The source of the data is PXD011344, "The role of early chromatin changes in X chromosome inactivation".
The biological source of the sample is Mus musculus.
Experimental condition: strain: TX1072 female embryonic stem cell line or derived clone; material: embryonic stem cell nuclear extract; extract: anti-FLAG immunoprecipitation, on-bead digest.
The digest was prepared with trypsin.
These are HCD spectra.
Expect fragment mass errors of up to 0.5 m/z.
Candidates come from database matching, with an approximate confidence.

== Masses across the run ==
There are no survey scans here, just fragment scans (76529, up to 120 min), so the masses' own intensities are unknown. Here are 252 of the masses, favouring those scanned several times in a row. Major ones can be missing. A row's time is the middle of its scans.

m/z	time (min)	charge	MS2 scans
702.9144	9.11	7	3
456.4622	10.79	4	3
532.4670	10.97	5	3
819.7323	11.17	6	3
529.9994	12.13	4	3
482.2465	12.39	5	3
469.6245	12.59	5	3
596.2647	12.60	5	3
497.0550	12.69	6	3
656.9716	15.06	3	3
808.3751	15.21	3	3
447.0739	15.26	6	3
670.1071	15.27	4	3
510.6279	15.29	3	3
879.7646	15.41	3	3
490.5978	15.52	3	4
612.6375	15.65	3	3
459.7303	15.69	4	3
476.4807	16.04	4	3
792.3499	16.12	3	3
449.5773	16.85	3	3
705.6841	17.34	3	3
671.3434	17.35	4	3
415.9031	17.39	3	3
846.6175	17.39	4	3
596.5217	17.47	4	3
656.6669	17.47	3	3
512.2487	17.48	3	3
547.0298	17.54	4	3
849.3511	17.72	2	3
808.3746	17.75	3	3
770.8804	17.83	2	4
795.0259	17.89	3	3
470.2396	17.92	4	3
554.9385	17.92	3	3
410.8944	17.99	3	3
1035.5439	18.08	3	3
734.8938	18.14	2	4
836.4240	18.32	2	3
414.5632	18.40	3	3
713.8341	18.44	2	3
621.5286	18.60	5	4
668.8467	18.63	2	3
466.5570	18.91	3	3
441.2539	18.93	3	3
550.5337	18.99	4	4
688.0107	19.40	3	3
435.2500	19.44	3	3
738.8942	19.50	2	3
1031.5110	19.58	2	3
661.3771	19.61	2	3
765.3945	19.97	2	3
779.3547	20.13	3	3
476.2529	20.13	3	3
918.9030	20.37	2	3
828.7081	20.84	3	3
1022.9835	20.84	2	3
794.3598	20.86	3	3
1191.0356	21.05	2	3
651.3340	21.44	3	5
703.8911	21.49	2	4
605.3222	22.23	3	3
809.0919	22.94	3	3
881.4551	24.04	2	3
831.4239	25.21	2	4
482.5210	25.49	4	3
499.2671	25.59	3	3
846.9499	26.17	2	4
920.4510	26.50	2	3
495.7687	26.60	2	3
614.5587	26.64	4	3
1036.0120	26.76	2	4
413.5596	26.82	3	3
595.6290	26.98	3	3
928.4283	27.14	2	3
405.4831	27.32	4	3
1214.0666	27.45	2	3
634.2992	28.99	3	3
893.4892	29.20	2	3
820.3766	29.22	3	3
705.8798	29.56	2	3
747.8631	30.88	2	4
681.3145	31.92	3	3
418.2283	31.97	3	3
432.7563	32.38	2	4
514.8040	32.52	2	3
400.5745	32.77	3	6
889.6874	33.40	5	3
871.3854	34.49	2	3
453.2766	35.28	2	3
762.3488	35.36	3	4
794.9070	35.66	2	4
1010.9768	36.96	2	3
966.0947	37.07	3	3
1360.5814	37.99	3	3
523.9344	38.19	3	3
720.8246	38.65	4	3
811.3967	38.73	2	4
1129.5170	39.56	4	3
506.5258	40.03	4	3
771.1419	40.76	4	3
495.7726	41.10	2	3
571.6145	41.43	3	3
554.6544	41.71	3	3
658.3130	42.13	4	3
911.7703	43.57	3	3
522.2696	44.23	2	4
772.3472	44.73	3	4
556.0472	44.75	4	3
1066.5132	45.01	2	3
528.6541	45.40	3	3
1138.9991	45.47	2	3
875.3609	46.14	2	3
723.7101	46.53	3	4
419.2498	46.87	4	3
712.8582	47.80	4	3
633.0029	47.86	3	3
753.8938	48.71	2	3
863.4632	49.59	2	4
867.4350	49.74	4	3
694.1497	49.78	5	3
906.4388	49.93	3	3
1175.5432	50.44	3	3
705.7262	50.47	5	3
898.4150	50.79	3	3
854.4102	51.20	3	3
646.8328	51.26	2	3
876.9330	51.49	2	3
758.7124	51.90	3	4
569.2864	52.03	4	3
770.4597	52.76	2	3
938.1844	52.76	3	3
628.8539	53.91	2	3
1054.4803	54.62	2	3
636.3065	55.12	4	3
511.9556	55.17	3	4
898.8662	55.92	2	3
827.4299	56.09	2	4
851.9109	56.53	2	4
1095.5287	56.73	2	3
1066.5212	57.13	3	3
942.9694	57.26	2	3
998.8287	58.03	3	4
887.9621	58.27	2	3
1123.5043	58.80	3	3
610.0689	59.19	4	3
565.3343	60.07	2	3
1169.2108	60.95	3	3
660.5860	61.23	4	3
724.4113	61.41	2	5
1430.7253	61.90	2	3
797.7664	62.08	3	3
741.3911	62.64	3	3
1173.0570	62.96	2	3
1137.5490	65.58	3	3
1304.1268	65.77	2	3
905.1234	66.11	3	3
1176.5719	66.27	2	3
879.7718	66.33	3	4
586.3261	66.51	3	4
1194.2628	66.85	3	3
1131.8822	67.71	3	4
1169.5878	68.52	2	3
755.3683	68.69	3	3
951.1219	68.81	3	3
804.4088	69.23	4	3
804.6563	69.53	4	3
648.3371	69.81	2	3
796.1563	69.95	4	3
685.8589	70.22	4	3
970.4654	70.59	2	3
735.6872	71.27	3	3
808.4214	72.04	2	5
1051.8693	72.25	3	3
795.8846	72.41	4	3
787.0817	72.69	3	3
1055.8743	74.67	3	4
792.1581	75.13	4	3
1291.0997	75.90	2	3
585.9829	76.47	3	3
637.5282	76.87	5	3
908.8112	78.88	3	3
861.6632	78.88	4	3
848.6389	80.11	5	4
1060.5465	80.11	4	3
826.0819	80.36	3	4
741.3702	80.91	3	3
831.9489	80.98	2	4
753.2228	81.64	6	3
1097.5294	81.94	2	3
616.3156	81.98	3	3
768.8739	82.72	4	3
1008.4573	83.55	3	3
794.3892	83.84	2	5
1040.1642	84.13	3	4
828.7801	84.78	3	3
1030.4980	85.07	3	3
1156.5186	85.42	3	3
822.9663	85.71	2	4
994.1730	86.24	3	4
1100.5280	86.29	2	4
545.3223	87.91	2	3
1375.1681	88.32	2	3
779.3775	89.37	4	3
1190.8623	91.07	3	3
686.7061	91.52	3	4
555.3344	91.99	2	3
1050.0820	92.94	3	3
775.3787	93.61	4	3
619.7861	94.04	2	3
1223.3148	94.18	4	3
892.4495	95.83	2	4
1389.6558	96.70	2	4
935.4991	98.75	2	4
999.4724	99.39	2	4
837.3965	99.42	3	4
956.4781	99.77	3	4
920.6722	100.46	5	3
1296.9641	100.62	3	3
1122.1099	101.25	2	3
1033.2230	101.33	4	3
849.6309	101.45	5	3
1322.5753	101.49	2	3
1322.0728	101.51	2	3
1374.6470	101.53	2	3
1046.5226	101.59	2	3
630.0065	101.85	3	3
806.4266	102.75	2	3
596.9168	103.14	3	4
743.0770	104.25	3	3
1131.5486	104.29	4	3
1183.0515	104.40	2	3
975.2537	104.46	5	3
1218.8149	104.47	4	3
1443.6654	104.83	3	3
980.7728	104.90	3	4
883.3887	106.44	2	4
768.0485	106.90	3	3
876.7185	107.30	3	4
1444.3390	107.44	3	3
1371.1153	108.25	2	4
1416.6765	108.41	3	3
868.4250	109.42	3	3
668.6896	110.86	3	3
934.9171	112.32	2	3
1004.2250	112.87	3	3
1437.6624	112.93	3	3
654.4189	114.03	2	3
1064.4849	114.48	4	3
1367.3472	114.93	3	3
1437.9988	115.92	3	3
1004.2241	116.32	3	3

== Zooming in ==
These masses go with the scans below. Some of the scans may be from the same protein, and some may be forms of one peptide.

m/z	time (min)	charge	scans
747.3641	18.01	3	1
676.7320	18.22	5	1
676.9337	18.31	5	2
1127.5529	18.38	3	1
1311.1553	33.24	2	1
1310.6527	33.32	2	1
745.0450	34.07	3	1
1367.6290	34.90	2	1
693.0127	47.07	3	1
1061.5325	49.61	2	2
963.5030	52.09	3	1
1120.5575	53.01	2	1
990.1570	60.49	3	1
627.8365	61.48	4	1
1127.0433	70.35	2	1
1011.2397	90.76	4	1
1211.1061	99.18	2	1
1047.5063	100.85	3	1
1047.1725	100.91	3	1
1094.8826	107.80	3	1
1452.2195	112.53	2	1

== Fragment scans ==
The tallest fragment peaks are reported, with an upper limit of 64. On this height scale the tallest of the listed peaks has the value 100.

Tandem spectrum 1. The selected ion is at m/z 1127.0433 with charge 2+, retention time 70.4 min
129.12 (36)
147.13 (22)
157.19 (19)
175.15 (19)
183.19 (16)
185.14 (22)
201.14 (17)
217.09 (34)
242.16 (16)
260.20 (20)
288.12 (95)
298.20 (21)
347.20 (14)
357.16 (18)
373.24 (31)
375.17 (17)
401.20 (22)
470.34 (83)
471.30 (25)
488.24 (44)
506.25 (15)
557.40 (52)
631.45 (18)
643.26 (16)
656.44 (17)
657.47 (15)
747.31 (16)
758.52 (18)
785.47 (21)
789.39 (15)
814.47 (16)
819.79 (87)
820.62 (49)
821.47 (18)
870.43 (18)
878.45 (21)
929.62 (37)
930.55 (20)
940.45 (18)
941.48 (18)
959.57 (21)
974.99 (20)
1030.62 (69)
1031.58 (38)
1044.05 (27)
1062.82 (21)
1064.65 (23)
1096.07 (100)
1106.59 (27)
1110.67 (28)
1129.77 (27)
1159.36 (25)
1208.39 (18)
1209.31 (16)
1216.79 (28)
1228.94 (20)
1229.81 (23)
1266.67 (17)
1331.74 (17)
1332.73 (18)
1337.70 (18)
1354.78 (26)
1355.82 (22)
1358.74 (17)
Call: TDAISMTSDDSVTGSEVSPLIK
Confidence: confident, 99%
Other candidates: none
Ion assignments:
  147.13 y1
  260.20 y2
  373.24 y3
  470.34 y4
  557.40 y5
  656.44 y6
  785.47 y7
  929.62 y9
  1030.62 y10
  1129.77 y11
  1216.79 y12
  1331.74 y13
  217.09 b2
  288.12 b3
  401.20 b4
  488.24 b5
  129.12 y1-H2O
  242.16 y2-H2O
  789.39 b8-H2O
  471.30 y4 isotope
  930.55 y9 isotope
  1031.58 y10 isotope

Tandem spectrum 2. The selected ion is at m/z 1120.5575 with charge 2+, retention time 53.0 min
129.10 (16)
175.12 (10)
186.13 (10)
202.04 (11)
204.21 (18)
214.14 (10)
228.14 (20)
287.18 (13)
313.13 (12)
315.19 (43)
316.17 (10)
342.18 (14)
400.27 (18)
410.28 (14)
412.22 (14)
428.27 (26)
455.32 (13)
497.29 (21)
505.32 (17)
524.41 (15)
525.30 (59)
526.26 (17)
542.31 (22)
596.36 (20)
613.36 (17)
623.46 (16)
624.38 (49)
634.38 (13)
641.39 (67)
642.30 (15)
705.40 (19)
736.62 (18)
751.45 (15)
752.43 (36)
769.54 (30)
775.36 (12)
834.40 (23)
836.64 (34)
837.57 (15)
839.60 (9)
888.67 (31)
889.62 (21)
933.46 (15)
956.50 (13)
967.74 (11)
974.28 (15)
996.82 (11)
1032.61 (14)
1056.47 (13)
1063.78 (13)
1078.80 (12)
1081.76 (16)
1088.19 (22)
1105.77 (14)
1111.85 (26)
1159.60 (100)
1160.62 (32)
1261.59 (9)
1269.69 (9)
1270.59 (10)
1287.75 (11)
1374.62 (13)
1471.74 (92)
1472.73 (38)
Call: SGGLLNVQPSQPEVEAETAEGK
Confidence: confident, 99%
Other candidates: none
Ion assignments:
  204.21 y2
  505.32 y5
  634.38 y6
  705.40 y7
  834.40 y8
  933.46 y9
  1159.60 y11
  1287.75 y12
  1374.62 y13
  1471.74 y14
  736.62 y14 2+
  202.04 b3
  315.19 b4
  428.27 b5
  542.31 b6
  641.39 b7
  769.54 b8
  129.10 y1-H2O
  186.13 y2-H2O
  1270.59 y12-NH3
  410.28 b5-H2O
  524.41 b6-H2O
  525.30 b6-NH3
  623.46 b7-H2O
  624.38 b7-NH3
  751.45 b8-H2O
  752.43 b8-NH3
  287.18 a4
  400.27 a5
  613.36 a7
  1111.85 parent-H2O 2+
  526.26 b6-NH3 isotope
  642.30 b7 isotope
  1160.62 y11 isotope
  1472.73 y14 isotope

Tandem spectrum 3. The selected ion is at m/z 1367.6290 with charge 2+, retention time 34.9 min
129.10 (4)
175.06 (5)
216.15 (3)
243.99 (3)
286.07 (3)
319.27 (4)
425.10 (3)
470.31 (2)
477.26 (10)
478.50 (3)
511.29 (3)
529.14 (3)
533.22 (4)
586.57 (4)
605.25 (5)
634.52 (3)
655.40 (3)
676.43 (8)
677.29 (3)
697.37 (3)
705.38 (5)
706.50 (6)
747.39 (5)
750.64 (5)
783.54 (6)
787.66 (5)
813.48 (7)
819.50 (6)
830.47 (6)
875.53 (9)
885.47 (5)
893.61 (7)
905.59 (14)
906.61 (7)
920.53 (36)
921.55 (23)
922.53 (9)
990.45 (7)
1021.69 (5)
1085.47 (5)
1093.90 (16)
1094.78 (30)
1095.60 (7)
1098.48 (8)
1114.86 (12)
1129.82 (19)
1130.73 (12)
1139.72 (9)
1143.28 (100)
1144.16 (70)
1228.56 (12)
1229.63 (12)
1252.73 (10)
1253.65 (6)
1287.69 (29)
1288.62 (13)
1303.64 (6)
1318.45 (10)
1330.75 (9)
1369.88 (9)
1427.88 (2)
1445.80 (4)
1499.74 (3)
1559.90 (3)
Call: STLSSASGPDSGIESAPAEDQAAQGTSGR
Confidence: confident, 99%
Other candidates: none
Ion assignments:
  175.06 y1
  319.27 y3
  477.26 y5
  605.25 y6
  676.43 y7
  747.39 y8
  875.53 y9
  1287.69 y13
  1445.80 y15
  1094.78 y23 2+
  634.52 b7
  1427.88 y15-H2O
  529.14 b6-H2O
  885.47 b10-H2O
  677.29 y7 isotope
  1288.62 y13 isotope

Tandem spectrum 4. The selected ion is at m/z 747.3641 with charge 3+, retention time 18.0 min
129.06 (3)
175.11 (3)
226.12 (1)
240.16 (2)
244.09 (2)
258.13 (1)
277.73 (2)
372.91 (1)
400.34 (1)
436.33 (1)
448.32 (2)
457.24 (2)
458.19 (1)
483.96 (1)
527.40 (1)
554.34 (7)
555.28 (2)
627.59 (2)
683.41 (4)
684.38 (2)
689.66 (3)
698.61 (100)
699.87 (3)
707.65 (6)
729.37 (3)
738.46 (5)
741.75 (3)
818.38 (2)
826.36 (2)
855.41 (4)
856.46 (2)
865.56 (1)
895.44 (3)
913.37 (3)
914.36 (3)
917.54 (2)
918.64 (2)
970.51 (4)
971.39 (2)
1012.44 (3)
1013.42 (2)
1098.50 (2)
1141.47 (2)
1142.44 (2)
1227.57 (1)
Call: unknown

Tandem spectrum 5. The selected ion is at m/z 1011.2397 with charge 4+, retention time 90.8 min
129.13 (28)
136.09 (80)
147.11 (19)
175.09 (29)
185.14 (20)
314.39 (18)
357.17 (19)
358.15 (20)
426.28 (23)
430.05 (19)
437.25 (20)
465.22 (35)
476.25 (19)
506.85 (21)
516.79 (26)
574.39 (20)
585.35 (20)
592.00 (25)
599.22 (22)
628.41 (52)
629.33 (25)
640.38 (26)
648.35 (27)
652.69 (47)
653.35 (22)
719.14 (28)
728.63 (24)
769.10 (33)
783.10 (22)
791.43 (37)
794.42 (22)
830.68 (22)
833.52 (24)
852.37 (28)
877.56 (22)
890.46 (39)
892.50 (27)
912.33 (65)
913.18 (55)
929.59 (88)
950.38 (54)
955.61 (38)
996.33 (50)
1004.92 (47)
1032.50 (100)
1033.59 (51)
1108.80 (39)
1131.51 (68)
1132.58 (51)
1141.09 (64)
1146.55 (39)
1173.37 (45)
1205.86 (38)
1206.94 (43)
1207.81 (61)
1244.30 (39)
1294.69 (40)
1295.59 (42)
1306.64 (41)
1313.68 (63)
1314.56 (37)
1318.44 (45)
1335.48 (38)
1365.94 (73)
Call: GHEQFPMQGSTLPPVNLTDDQIATGLYVCPNNENTLK
Confidence: probable, 90%
Other candidates: none
Ion assignments:
  147.11 y1
  929.59 y8
  1032.50 y9
  516.79 y9 2+
  1131.51 y10
  1294.69 y11
  599.22 b5
  955.61 b8
  506.85 b9 2+
  1313.68 b12
  1318.44 b25 2+
  129.13 y1-H2O
  136.09 imm(Y)
  1033.59 y9 isotope
  1132.58 y10 isotope
  1314.56 b12 isotope

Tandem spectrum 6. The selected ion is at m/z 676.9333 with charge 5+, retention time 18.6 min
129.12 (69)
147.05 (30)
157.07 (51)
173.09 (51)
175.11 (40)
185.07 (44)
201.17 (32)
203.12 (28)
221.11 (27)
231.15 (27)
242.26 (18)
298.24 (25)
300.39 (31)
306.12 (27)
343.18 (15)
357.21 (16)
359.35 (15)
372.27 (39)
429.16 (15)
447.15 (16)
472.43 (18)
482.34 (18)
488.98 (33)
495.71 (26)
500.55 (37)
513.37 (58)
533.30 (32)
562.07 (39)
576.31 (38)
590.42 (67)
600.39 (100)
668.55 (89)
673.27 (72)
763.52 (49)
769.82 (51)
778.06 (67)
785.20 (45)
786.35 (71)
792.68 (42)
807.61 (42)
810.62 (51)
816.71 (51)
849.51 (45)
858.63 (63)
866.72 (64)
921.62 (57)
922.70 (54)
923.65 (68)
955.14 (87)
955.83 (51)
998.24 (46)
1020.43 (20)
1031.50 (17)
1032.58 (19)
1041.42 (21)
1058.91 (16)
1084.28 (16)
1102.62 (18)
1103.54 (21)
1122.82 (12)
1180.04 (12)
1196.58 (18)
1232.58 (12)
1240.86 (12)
Call: LSSTETSQSQSSHEEFRQEVTGSSAVSPIRK isolated at M+1
Confidence: probable, 90%
Other candidates: none
Ion assignments:
  147.05 y1
  513.37 y4
  600.39 y5
  1102.62 y11
  1122.82 y20 2+
  778.06 y21 3+
  849.51 y23 3+
  955.14 y26 3+
  201.17 b2
  129.12 y1-H2O
  1032.58 b10-NH3
  173.09 a2
  1031.50 b10-H2O or y28 3+
  673.27 parent-H2O 5+

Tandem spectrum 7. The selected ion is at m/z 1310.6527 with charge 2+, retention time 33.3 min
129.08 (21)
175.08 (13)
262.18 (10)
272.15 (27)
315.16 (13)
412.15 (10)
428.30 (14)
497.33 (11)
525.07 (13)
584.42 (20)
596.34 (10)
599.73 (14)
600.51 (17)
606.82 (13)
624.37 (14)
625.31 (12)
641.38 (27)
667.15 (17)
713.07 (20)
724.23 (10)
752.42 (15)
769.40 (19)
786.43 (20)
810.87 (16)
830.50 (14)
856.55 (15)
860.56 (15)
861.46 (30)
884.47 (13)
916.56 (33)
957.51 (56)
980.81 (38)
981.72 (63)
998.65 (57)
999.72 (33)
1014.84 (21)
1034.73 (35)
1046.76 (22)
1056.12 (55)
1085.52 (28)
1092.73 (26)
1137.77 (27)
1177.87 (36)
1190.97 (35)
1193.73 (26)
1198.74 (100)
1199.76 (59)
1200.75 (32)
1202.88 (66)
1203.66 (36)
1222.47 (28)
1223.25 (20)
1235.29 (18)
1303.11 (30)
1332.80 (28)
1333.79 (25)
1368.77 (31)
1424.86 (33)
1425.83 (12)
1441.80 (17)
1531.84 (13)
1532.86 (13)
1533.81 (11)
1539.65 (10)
Compared with scan 2, the neutral mass is about 380.19 Da heavier. The peaks in common include that scan's b4, b5, b7 and b8. Shifted by that mass: that scan's y2 to 584.42 (y5 here), y7 to 1085.52 (y10 here), y11 to 1539.65 (y14 here).
Call: SGGLLNVQPSQPEVEAETAEGKHSR
Confidence: probable, 90%
Other candidates: none
Ion assignments:
  175.08 y1
  262.18 y2
  584.42 y5
  1085.52 y10
  1539.65 y14
  315.16 b4
  428.30 b5
  641.38 b7
  769.40 b8
  525.07 b6-NH3
  624.37 b7-NH3
  752.42 b8-NH3

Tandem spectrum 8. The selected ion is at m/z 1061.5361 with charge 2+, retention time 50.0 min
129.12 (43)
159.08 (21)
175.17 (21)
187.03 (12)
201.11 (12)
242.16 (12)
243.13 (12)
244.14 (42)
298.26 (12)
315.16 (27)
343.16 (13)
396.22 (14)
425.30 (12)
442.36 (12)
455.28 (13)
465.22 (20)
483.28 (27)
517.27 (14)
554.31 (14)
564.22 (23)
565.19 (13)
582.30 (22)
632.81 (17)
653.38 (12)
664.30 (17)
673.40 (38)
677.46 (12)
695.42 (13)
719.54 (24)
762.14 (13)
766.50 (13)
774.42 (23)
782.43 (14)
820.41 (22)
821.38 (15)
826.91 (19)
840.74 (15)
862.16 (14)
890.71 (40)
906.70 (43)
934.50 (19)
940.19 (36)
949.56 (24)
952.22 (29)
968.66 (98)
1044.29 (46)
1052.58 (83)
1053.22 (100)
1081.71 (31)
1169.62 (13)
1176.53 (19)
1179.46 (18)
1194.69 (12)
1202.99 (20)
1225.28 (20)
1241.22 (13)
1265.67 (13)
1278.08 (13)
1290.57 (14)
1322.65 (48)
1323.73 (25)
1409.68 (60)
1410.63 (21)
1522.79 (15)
Call: SVGVGTVLSGNSEFDRPCAVK
Confidence: confident, 99%
Other candidates: none
Ion assignments:
  517.27 y5
  673.40 y6
  1265.67 y11
  1322.65 y12
  1409.68 y13
  1522.79 y14
  762.14 y14 2+
  862.16 y16 2+
  890.71 y17 2+
  940.19 y18 2+
  968.66 y19 2+
  187.03 b2
  244.14 b3
  343.16 b4
  129.12 y1-H2O
  483.28 b6-H2O
  582.30 b7-H2O
  695.42 b8-H2O
  782.43 b9-H2O
  1169.62 b13-H2O
  159.08 a2
  315.16 a4
  1052.58 parent-H2O 2+
  1323.73 y12 isotope
  1410.63 y13 isotope

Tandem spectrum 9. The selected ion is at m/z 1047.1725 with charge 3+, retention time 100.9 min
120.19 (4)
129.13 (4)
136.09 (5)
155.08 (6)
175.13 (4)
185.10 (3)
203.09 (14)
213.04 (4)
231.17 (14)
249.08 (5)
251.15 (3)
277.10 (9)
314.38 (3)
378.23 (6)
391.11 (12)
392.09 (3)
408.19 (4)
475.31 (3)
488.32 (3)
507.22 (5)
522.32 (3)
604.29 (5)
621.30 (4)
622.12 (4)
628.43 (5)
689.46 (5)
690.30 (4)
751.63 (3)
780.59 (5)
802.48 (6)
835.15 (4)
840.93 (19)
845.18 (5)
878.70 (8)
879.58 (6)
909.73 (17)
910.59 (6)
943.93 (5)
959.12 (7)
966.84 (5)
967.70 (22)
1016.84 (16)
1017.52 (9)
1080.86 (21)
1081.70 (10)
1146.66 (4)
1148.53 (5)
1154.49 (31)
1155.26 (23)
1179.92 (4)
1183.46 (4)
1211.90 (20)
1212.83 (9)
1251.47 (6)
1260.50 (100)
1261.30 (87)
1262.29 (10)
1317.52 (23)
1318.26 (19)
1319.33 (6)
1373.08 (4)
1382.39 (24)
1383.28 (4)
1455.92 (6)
Call: VMFENPDFQVDEESEEFRLLNPLVSR
Confidence: confident, 99%
Other candidates: none
Ion assignments:
  175.13 y1
  845.18 y14 2+
  909.73 y15 2+
  1016.84 y17 2+
  1080.86 y18 2+
  1154.49 y19 2+
  1211.90 y20 2+
  1260.50 y21 2+
  1317.52 y22 2+
  878.70 y22 3+
  231.17 b2
  378.23 b3
  507.22 b4
  621.30 b5
  213.04 b2-H2O
  203.09 a2
  120.19 imm(F)

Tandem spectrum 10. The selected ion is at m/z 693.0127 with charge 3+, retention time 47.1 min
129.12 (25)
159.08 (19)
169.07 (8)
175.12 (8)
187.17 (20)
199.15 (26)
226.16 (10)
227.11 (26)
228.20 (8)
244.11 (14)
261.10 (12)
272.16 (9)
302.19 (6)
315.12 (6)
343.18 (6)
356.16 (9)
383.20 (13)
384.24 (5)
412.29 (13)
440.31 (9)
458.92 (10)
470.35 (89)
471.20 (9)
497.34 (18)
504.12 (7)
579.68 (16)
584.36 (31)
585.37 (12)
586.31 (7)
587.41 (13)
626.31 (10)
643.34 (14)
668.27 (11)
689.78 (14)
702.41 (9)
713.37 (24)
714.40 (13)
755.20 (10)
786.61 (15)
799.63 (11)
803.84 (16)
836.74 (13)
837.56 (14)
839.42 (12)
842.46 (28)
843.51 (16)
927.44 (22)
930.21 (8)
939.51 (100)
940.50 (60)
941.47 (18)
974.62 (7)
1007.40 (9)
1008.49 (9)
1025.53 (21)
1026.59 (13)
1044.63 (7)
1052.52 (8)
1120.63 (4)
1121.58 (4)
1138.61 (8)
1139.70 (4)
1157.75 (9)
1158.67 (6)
Call: SVGVGNEPVGELPEESPQPR
Confidence: confident, 99%
Other candidates: none
Ion assignments:
  175.12 y1
  272.16 y2
  497.34 y4
  584.36 y5
  713.37 y6
  842.46 y7
  939.51 y8
  470.35 y8 2+
  1052.52 y9
  187.17 b2
  244.11 b3
  343.18 b4
  643.34 b7
  1025.53 b11
  1138.61 b12
  169.07 b2-H2O
  226.16 b3-H2O
  626.31 b7-NH3
  1120.63 b12-H2O
  1121.58 b12-NH3
  159.08 a2
  383.20 y3-NH3 or b5-NH3
  585.37 y5 isotope
  714.40 y6 isotope
  843.51 y7 isotope
  940.50 y8 isotope
  1026.59 b11 isotope
  1139.70 b12 isotope

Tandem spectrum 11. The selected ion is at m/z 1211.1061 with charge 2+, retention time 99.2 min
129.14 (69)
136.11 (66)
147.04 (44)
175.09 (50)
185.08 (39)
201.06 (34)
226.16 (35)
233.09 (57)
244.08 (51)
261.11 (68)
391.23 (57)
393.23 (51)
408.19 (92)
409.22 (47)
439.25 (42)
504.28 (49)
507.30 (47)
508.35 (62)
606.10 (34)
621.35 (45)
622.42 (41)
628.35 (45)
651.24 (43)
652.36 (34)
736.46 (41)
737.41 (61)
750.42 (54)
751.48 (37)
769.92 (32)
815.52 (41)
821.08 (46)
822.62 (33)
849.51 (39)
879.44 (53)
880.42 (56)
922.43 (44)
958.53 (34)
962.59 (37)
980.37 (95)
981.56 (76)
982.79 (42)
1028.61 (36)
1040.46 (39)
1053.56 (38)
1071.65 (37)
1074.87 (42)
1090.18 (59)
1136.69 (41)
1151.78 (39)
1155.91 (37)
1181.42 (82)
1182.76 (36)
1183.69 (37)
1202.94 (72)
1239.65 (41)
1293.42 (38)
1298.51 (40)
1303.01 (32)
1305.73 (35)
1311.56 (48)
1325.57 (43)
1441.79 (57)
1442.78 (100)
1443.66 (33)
Call: KDPYFVETPYGFQLDLDFVK
Confidence: confident, 99%
Other candidates: none
Ion assignments:
  147.04 y1
  393.23 y3
  508.35 y4
  621.35 y5
  736.46 y6
  849.51 y7
  1441.79 y12
  244.08 b2
  504.28 b4
  651.24 b5
  750.42 b6
  879.44 b7
  980.37 b8
  129.14 y1-H2O
  226.16 b2-H2O
  136.11 imm(Y)

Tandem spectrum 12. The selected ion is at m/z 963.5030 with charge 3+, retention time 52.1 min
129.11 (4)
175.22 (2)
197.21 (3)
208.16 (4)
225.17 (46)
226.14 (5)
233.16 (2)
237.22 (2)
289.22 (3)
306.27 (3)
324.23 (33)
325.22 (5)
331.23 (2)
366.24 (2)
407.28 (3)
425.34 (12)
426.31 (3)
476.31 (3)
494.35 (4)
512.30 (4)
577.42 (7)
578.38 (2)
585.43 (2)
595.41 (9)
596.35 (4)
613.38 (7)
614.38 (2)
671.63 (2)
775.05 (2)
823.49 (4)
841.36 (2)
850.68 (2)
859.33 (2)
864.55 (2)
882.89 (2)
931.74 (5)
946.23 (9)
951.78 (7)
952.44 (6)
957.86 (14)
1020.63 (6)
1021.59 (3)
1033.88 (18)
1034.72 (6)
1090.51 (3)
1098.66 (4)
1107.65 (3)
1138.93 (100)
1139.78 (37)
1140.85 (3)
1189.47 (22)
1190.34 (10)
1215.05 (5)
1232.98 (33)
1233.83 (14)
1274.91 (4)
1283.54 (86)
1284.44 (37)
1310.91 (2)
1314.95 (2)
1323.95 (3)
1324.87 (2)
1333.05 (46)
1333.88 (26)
Call: SHVTSTPIPRPPAPLETSPTFAVSENR
Confidence: confident, 99%
Other candidates: none
Ion assignments:
  175.22 y1
  289.22 y2
  1020.63 y9
  1033.88 y19 2+
  1138.93 y21 2+
  1189.47 y22 2+
  1232.98 y23 2+
  1283.54 y24 2+
  1333.05 y25 2+
  225.17 b2
  324.23 b3
  425.34 b4
  512.30 b5
  613.38 b6
  823.49 b8
  306.27 b3-H2O
  407.28 b4-H2O
  494.35 b5-H2O
  1098.66 b21-H2O 2+
  197.21 a2
  957.86 parent-H2O 3+
  426.31 b4 isotope
  614.38 b6 isotope
  1021.59 y9 isotope

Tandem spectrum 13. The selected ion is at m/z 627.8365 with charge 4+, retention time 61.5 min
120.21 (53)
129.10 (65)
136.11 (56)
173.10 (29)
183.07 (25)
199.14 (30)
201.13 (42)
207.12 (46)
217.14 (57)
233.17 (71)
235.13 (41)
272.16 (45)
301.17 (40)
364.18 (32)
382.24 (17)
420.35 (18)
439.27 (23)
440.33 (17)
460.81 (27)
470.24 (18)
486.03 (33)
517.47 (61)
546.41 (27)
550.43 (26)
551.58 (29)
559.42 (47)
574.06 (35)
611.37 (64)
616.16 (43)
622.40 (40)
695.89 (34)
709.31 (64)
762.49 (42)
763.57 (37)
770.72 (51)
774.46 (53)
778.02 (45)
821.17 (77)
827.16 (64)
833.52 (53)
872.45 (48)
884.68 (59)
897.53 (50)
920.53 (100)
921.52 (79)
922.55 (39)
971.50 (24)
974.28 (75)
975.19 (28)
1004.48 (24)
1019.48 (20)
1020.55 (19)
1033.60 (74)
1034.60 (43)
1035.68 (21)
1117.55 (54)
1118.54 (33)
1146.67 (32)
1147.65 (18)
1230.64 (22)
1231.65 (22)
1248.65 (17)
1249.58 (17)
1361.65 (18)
Call: FRRRPTCPDTSVAGSLPTPPVPR isolated at M+1
Confidence: probable, 85%
Other candidates: none
Ion assignments:
  272.16 y2
  382.24 y7 2+
  439.27 y8 2+
  546.41 y11 2+
  1230.64 b10
  709.31 b12 2+
  1361.65 y14-NH3
  616.16 b10 2+ or b4
  120.21 imm(F)

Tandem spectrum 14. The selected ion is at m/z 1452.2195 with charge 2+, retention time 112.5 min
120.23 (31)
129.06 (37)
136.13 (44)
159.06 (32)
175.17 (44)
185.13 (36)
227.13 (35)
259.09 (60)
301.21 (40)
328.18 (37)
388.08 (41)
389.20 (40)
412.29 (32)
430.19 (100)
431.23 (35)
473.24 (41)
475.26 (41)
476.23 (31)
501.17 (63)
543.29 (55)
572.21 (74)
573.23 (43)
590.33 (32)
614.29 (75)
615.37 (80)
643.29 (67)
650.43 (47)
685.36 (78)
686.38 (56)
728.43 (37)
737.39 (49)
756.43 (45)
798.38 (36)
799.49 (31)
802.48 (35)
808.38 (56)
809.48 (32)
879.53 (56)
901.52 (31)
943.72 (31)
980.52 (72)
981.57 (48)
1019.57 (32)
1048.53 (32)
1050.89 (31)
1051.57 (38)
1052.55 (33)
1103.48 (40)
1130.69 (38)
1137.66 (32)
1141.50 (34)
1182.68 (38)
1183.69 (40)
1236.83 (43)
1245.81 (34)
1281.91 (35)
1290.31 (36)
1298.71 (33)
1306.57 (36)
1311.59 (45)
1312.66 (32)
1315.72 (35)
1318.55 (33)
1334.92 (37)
Call: none found

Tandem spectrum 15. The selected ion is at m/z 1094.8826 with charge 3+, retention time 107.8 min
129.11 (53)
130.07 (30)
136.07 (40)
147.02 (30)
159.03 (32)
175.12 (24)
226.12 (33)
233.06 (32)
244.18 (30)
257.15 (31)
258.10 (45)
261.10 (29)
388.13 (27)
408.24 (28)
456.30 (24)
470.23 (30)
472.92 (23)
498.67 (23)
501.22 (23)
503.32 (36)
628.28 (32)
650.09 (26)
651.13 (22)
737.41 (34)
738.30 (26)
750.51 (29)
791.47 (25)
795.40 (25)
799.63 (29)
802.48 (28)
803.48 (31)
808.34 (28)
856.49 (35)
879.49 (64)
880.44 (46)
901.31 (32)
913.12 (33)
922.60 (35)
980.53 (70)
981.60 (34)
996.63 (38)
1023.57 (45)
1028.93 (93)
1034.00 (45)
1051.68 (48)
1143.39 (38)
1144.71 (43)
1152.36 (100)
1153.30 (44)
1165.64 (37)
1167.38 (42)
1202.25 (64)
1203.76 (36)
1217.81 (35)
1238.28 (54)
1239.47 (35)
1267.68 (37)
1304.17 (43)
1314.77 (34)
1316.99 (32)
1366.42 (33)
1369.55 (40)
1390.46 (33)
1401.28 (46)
Compared with scan 11, the neutral mass is about 861.43 Da heavier. Recurring here: scan 11's b2, b6, b7, b8 and y1.
Call: KDPYFVETPYGFQLDLDFVKYVDDIQK
Confidence: confident, 99%
Other candidates: none
Ion assignments:
  147.02 y1
  388.13 y3
  503.32 y4
  880.44 y7
  799.63 y13 2+
  1152.36 y19 2+
  1316.99 y22 2+
  1390.46 y23 2+
  244.18 b2
  750.51 b6
  879.49 b7
  980.53 b8
  901.31 b15 2+
  1202.25 b20 2+
  129.11 y1-H2O
  257.15 y2-H2O
  226.12 b2-H2O
  136.07 imm(Y)
  981.60 b8 isotope

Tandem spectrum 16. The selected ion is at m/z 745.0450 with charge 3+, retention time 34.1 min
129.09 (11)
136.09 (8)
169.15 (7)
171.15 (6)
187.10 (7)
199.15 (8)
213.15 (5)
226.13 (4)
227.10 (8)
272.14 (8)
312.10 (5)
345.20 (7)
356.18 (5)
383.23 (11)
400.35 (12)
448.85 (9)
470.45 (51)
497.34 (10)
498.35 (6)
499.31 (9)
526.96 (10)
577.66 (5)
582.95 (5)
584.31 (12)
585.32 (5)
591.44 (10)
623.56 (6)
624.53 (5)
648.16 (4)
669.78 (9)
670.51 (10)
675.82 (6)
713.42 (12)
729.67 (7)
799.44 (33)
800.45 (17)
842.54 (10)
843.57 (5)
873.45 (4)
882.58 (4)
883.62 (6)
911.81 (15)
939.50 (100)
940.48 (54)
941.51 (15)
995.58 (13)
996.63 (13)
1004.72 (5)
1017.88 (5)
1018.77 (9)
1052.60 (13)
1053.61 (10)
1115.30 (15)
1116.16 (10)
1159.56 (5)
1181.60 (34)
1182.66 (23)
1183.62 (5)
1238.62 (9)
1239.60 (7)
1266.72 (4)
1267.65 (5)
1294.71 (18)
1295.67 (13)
Relative to scan 10, this peptide measures about 156.10 Da heavier. Shared peaks include scan 10's y2, y4, y5, y6, y7, y8 and y8 2+. Shifted by that mass: scan 10's b4 to 499.31 (b5 here), b7 to 799.44 (b8 here), b12 to 1294.71 (b13 here).
Call: RSVGVGNEPVGELPEESPQPR
Confidence: confident, 99%
Other candidates: none
Ion assignments:
  272.14 y2
  497.34 y4
  584.31 y5
  713.42 y6
  842.54 y7
  939.50 y8
  470.45 y8 2+
  1238.62 y11
  669.78 y12 2+
  499.31 b5
  670.51 b7
  799.44 b8
  448.85 b9 2+
  1294.71 b13
  648.16 b13 2+
  226.13 b2-H2O
  227.10 b2-NH3
  129.09 a1
  383.23 b4-NH3 or y3-NH3
  526.96 b11 2+ or y9 2+
  591.44 y10 2+ or b12 2+
  995.58 b10 or y19 2+
  1052.60 y9 or b11
  1181.60 y10 or b12
  585.32 y5 isotope
  800.45 b8 isotope
  843.57 y7 isotope
  940.48 y8 isotope
  1239.60 y11 isotope
  1295.67 b13 isotope

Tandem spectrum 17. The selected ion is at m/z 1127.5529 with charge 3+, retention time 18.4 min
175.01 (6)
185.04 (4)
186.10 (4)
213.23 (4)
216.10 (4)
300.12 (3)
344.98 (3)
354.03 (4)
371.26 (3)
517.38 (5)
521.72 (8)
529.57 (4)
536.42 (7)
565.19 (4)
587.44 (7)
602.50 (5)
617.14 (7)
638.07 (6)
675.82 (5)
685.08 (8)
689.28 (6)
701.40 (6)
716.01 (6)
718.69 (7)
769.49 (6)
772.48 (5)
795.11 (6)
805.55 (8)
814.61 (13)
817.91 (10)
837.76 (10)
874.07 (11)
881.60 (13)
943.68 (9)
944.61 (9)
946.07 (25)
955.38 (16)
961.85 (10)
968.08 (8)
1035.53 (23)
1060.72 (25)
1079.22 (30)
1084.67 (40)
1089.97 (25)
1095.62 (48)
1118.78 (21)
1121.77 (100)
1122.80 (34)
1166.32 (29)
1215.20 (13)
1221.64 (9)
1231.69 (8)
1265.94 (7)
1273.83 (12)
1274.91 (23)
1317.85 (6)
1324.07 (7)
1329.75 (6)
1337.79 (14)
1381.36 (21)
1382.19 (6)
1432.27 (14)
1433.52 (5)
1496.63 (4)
Call: LSSTETSQSQSSHEEFRQEVTGSSAVSPIRK isolated at M+1
Confidence: probable, 90%
Other candidates: none
Ion assignments:
  944.61 y9
  881.60 y16 2+
  946.07 y17 2+
  1079.22 y19 2+
  1166.32 y21 2+
  1273.83 y23 2+
  1337.79 y24 2+
  1381.36 y25 2+
  1060.72 y29 3+
  961.85 b17 2+
  1089.97 b19 2+
  1084.67 y11-H2O
  371.26 b4-H2O

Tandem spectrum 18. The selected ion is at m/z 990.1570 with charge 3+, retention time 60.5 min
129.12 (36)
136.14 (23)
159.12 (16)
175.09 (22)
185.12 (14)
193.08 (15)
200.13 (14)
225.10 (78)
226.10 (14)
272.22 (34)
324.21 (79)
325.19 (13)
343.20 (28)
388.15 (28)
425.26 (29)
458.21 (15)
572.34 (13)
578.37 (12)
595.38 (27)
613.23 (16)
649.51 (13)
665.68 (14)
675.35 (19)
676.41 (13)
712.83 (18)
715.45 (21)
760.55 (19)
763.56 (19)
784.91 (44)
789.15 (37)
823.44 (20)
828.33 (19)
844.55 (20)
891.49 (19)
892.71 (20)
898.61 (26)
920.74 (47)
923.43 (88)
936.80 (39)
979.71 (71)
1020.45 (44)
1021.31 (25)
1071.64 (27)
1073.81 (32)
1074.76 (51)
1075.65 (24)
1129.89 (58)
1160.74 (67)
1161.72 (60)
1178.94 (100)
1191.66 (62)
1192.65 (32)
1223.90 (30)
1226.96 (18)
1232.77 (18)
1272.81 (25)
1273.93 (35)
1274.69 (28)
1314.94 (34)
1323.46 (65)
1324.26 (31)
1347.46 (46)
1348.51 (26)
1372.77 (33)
Against scan 12, the neutral mass is about 79.96 Da heavier. Shared peaks include scan 12's b2, b3, b4, b6, b8, y1 and y9. Moved by the same mass, divided by the ion's charge: that scan's y19 2+ to 1073.81, y21 2+ to 1178.94, y23 2+ to 1272.81, y24 2+ to 1323.46, y25 2+ to 1372.77.
Call: SHVTSTPIPRPPAPLETS[+79.9663]PTFAVSENR
Confidence: probable, 90%
Other candidates: none
Ion assignments:
  175.09 y1
  675.35 y6
  923.43 y8
  1020.45 y9
  898.61 y16 2+
  1073.81 y19 2+
  1178.94 y21 2+
  1272.81 y23 2+
  1323.46 y24 2+
  1372.77 y25 2+
  225.10 b2
  324.21 b3
  425.26 b4
  613.23 b6
  823.44 b8
  891.49 b17 2+
  789.15 b22 3+
  1232.77 b23 2+
  1129.89 y20 2+ or y21-H3PO4 2+
  1223.90 y23-H3PO4 2+ or b23-H2O 2+
  1021.31 y9 isotope

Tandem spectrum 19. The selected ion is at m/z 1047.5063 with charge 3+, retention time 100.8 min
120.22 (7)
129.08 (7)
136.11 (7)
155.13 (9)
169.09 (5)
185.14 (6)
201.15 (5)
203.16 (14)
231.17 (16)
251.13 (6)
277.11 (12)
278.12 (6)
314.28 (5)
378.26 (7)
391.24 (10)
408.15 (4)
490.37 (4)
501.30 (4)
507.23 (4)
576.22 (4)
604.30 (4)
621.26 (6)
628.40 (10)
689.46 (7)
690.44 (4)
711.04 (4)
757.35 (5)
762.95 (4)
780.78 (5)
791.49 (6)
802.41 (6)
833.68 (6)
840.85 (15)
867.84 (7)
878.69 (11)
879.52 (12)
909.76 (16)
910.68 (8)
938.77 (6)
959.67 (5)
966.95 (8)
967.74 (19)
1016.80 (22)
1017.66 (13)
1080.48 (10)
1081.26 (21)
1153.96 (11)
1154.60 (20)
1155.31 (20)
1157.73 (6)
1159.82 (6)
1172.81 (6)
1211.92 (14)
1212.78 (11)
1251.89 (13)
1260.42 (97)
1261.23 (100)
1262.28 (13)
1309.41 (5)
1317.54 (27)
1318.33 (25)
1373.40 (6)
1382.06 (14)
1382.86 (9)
Call: VMFENPDFQVDEESEEFRLLN[+0.9840]PLVSR
Confidence: unlikely, 25%
Other candidates: VMFENPDFQ[+0.9840]VDEESEEFRLLNPLVSR [unlikely, 10%]
The doubt is over which residue is modified.
Ion assignments (top candidate):
  780.78 y13 2+
  909.76 y15 2+
  967.74 y16 2+
  1016.80 y17 2+
  1081.26 y18 2+
  1154.60 y19 2+
  1211.92 y20 2+
  1260.42 y21 2+
  840.85 y21 3+
  1317.54 y22 2+
  231.17 b2
  378.26 b3
  507.23 b4
  621.26 b5
  1251.89 y21-H2O 2+
  203.16 a2
  1080.48 a9
  120.22 imm(F)

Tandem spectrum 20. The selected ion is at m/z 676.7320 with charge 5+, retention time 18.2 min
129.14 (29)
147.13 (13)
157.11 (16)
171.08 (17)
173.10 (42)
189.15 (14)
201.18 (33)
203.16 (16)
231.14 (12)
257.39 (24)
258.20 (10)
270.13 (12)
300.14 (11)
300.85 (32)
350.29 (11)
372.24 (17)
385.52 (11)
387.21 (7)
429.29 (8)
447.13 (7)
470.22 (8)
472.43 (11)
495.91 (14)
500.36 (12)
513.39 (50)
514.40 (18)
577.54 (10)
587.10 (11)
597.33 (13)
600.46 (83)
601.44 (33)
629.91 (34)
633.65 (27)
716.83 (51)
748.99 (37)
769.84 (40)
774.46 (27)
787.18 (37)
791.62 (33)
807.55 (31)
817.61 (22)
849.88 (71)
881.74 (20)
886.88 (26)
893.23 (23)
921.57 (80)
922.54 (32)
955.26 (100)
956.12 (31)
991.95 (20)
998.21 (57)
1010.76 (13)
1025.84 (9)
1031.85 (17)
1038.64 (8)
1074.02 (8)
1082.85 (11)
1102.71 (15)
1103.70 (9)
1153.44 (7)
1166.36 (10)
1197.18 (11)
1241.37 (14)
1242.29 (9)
Call: LSSTETSQSQSSHEEFRQEVTGSSAVSPIRK
Confidence: confident, 99%
Other candidates: none
Ion assignments:
  147.13 y1
  513.39 y4
  257.39 y4 2+
  600.46 y5
  300.85 y5 2+
  350.29 y6 2+
  429.29 y8 2+
  1102.71 y11
  881.74 y16 2+
  1010.76 y18 2+
  748.99 y20 3+
  1166.36 y21 2+
  849.88 y23 3+
  955.26 y26 3+
  998.21 y27 3+
  1031.85 y28 3+
  201.18 b2
  129.14 y1-H2O
  270.13 b3-H2O
  500.36 b5-H2O
  173.10 a2
  921.57 b9 or y25 3+
  1025.84 b18 2+ or y28-H2O 3+
  514.40 y4 isotope
  601.44 y5 isotope
  1103.70 y11 isotope

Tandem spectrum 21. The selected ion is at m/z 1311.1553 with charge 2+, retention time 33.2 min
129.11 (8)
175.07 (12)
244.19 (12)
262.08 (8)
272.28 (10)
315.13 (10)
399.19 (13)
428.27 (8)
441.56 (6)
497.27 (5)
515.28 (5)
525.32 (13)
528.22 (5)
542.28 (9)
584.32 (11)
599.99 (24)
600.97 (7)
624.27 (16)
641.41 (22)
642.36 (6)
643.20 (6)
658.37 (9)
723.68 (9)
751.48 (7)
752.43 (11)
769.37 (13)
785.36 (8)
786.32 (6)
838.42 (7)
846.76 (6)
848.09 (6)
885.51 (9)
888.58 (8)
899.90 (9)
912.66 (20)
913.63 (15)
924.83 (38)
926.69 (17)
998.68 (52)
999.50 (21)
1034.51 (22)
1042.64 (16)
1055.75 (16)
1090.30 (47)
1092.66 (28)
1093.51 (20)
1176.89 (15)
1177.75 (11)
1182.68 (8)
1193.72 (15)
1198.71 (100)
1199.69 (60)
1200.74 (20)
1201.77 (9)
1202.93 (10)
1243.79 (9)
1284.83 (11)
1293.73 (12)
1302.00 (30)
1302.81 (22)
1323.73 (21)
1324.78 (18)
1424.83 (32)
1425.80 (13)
Call: SGGLLNVQPSQPEVEAETAEGKHSR isolated at M+1
Confidence: probable, 90%
Other candidates: none
Ion assignments:
  175.07 y1
  262.08 y2
  399.19 y3
  584.32 y5
  885.51 y8
  926.69 y17 2+
  315.13 b4
  428.27 b5
  542.28 b6
  641.41 b7
  769.37 b8
  244.19 y2-H2O
  525.32 b6-NH3
  624.27 b7-NH3
  751.48 b8-H2O
  752.43 b8-NH3
  838.42 a9
  1302.00 parent-H2O 2+
  642.36 b7 isotope

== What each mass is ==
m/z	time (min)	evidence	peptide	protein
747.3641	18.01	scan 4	no label	-
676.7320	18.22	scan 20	LSSTETSQSQSSHEEFRQEVTGSSAVSPIRK	Cnksr2
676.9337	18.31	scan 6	LSSTETSQSQSSHEEFRQEVTGSSAVSPIRK isolated at M+1	Cnksr2
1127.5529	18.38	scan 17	LSSTETSQSQSSHEEFRQEVTGSSAVSPIRK isolated at M+1	Cnksr2
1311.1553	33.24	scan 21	SGGLLNVQPSQPEVEAETAEGKHSR isolated at M+1	Kank1
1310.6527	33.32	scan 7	SGGLLNVQPSQPEVEAETAEGKHSR	Kank1
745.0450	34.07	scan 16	RSVGVGNEPVGELPEESPQPR	Kank1
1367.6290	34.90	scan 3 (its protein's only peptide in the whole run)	STLSSASGPDSGIESAPAEDQAAQGTSGR	Kif7 (rests on one peptide)
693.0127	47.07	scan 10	SVGVGNEPVGELPEESPQPR	Kank1
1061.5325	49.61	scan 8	SVGVGTVLSGNSEFDRPCAVK	Kank1
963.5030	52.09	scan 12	SHVTSTPIPRPPAPLETSPTFAVSENR	Kank1
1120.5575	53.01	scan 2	SGGLLNVQPSQPEVEAETAEGK	Kank1
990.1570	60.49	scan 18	SHVTSTPIPRPPAPLETS[+79.9663]PTFAVSENR	Kank1
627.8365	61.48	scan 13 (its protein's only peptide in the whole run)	FRRRPTCPDTSVAGSLPTPPVPR isolated at M+1	Ralgps1 (rests on one peptide)
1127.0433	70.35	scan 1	TDAISMTSDDSVTGSEVSPLIK	Setd2
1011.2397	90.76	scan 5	GHEQFPMQGSTLPPVNLTDDQIATGLYVCPNNENTLK	Kank1
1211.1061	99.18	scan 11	KDPYFVETPYGFQLDLDFVK	Kank1
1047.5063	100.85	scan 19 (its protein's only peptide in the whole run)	VMFENPDFQVDEESEEFRLLN[+0.9840]PLVSR (only a guess)	Nol10, if the peptide is right (rests on one peptide)
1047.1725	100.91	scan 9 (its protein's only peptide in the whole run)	VMFENPDFQVDEESEEFRLLNPLVSR	Nol10 (rests on one peptide)
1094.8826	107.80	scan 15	KDPYFVETPYGFQLDLDFVKYVDDIQK	Kank1
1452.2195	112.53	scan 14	no label	-

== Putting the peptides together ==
- Scans 2, 5, 7, 8, 10, 11, 12, 15, 16, 18 and 21: 9 peptides of KN motif and ankyrin repeat domains 1 (Kank1, E9Q238). These scans cover residues 28-54, 111-137, 740-760, 800-820 and 920-981 of its 1360 residues.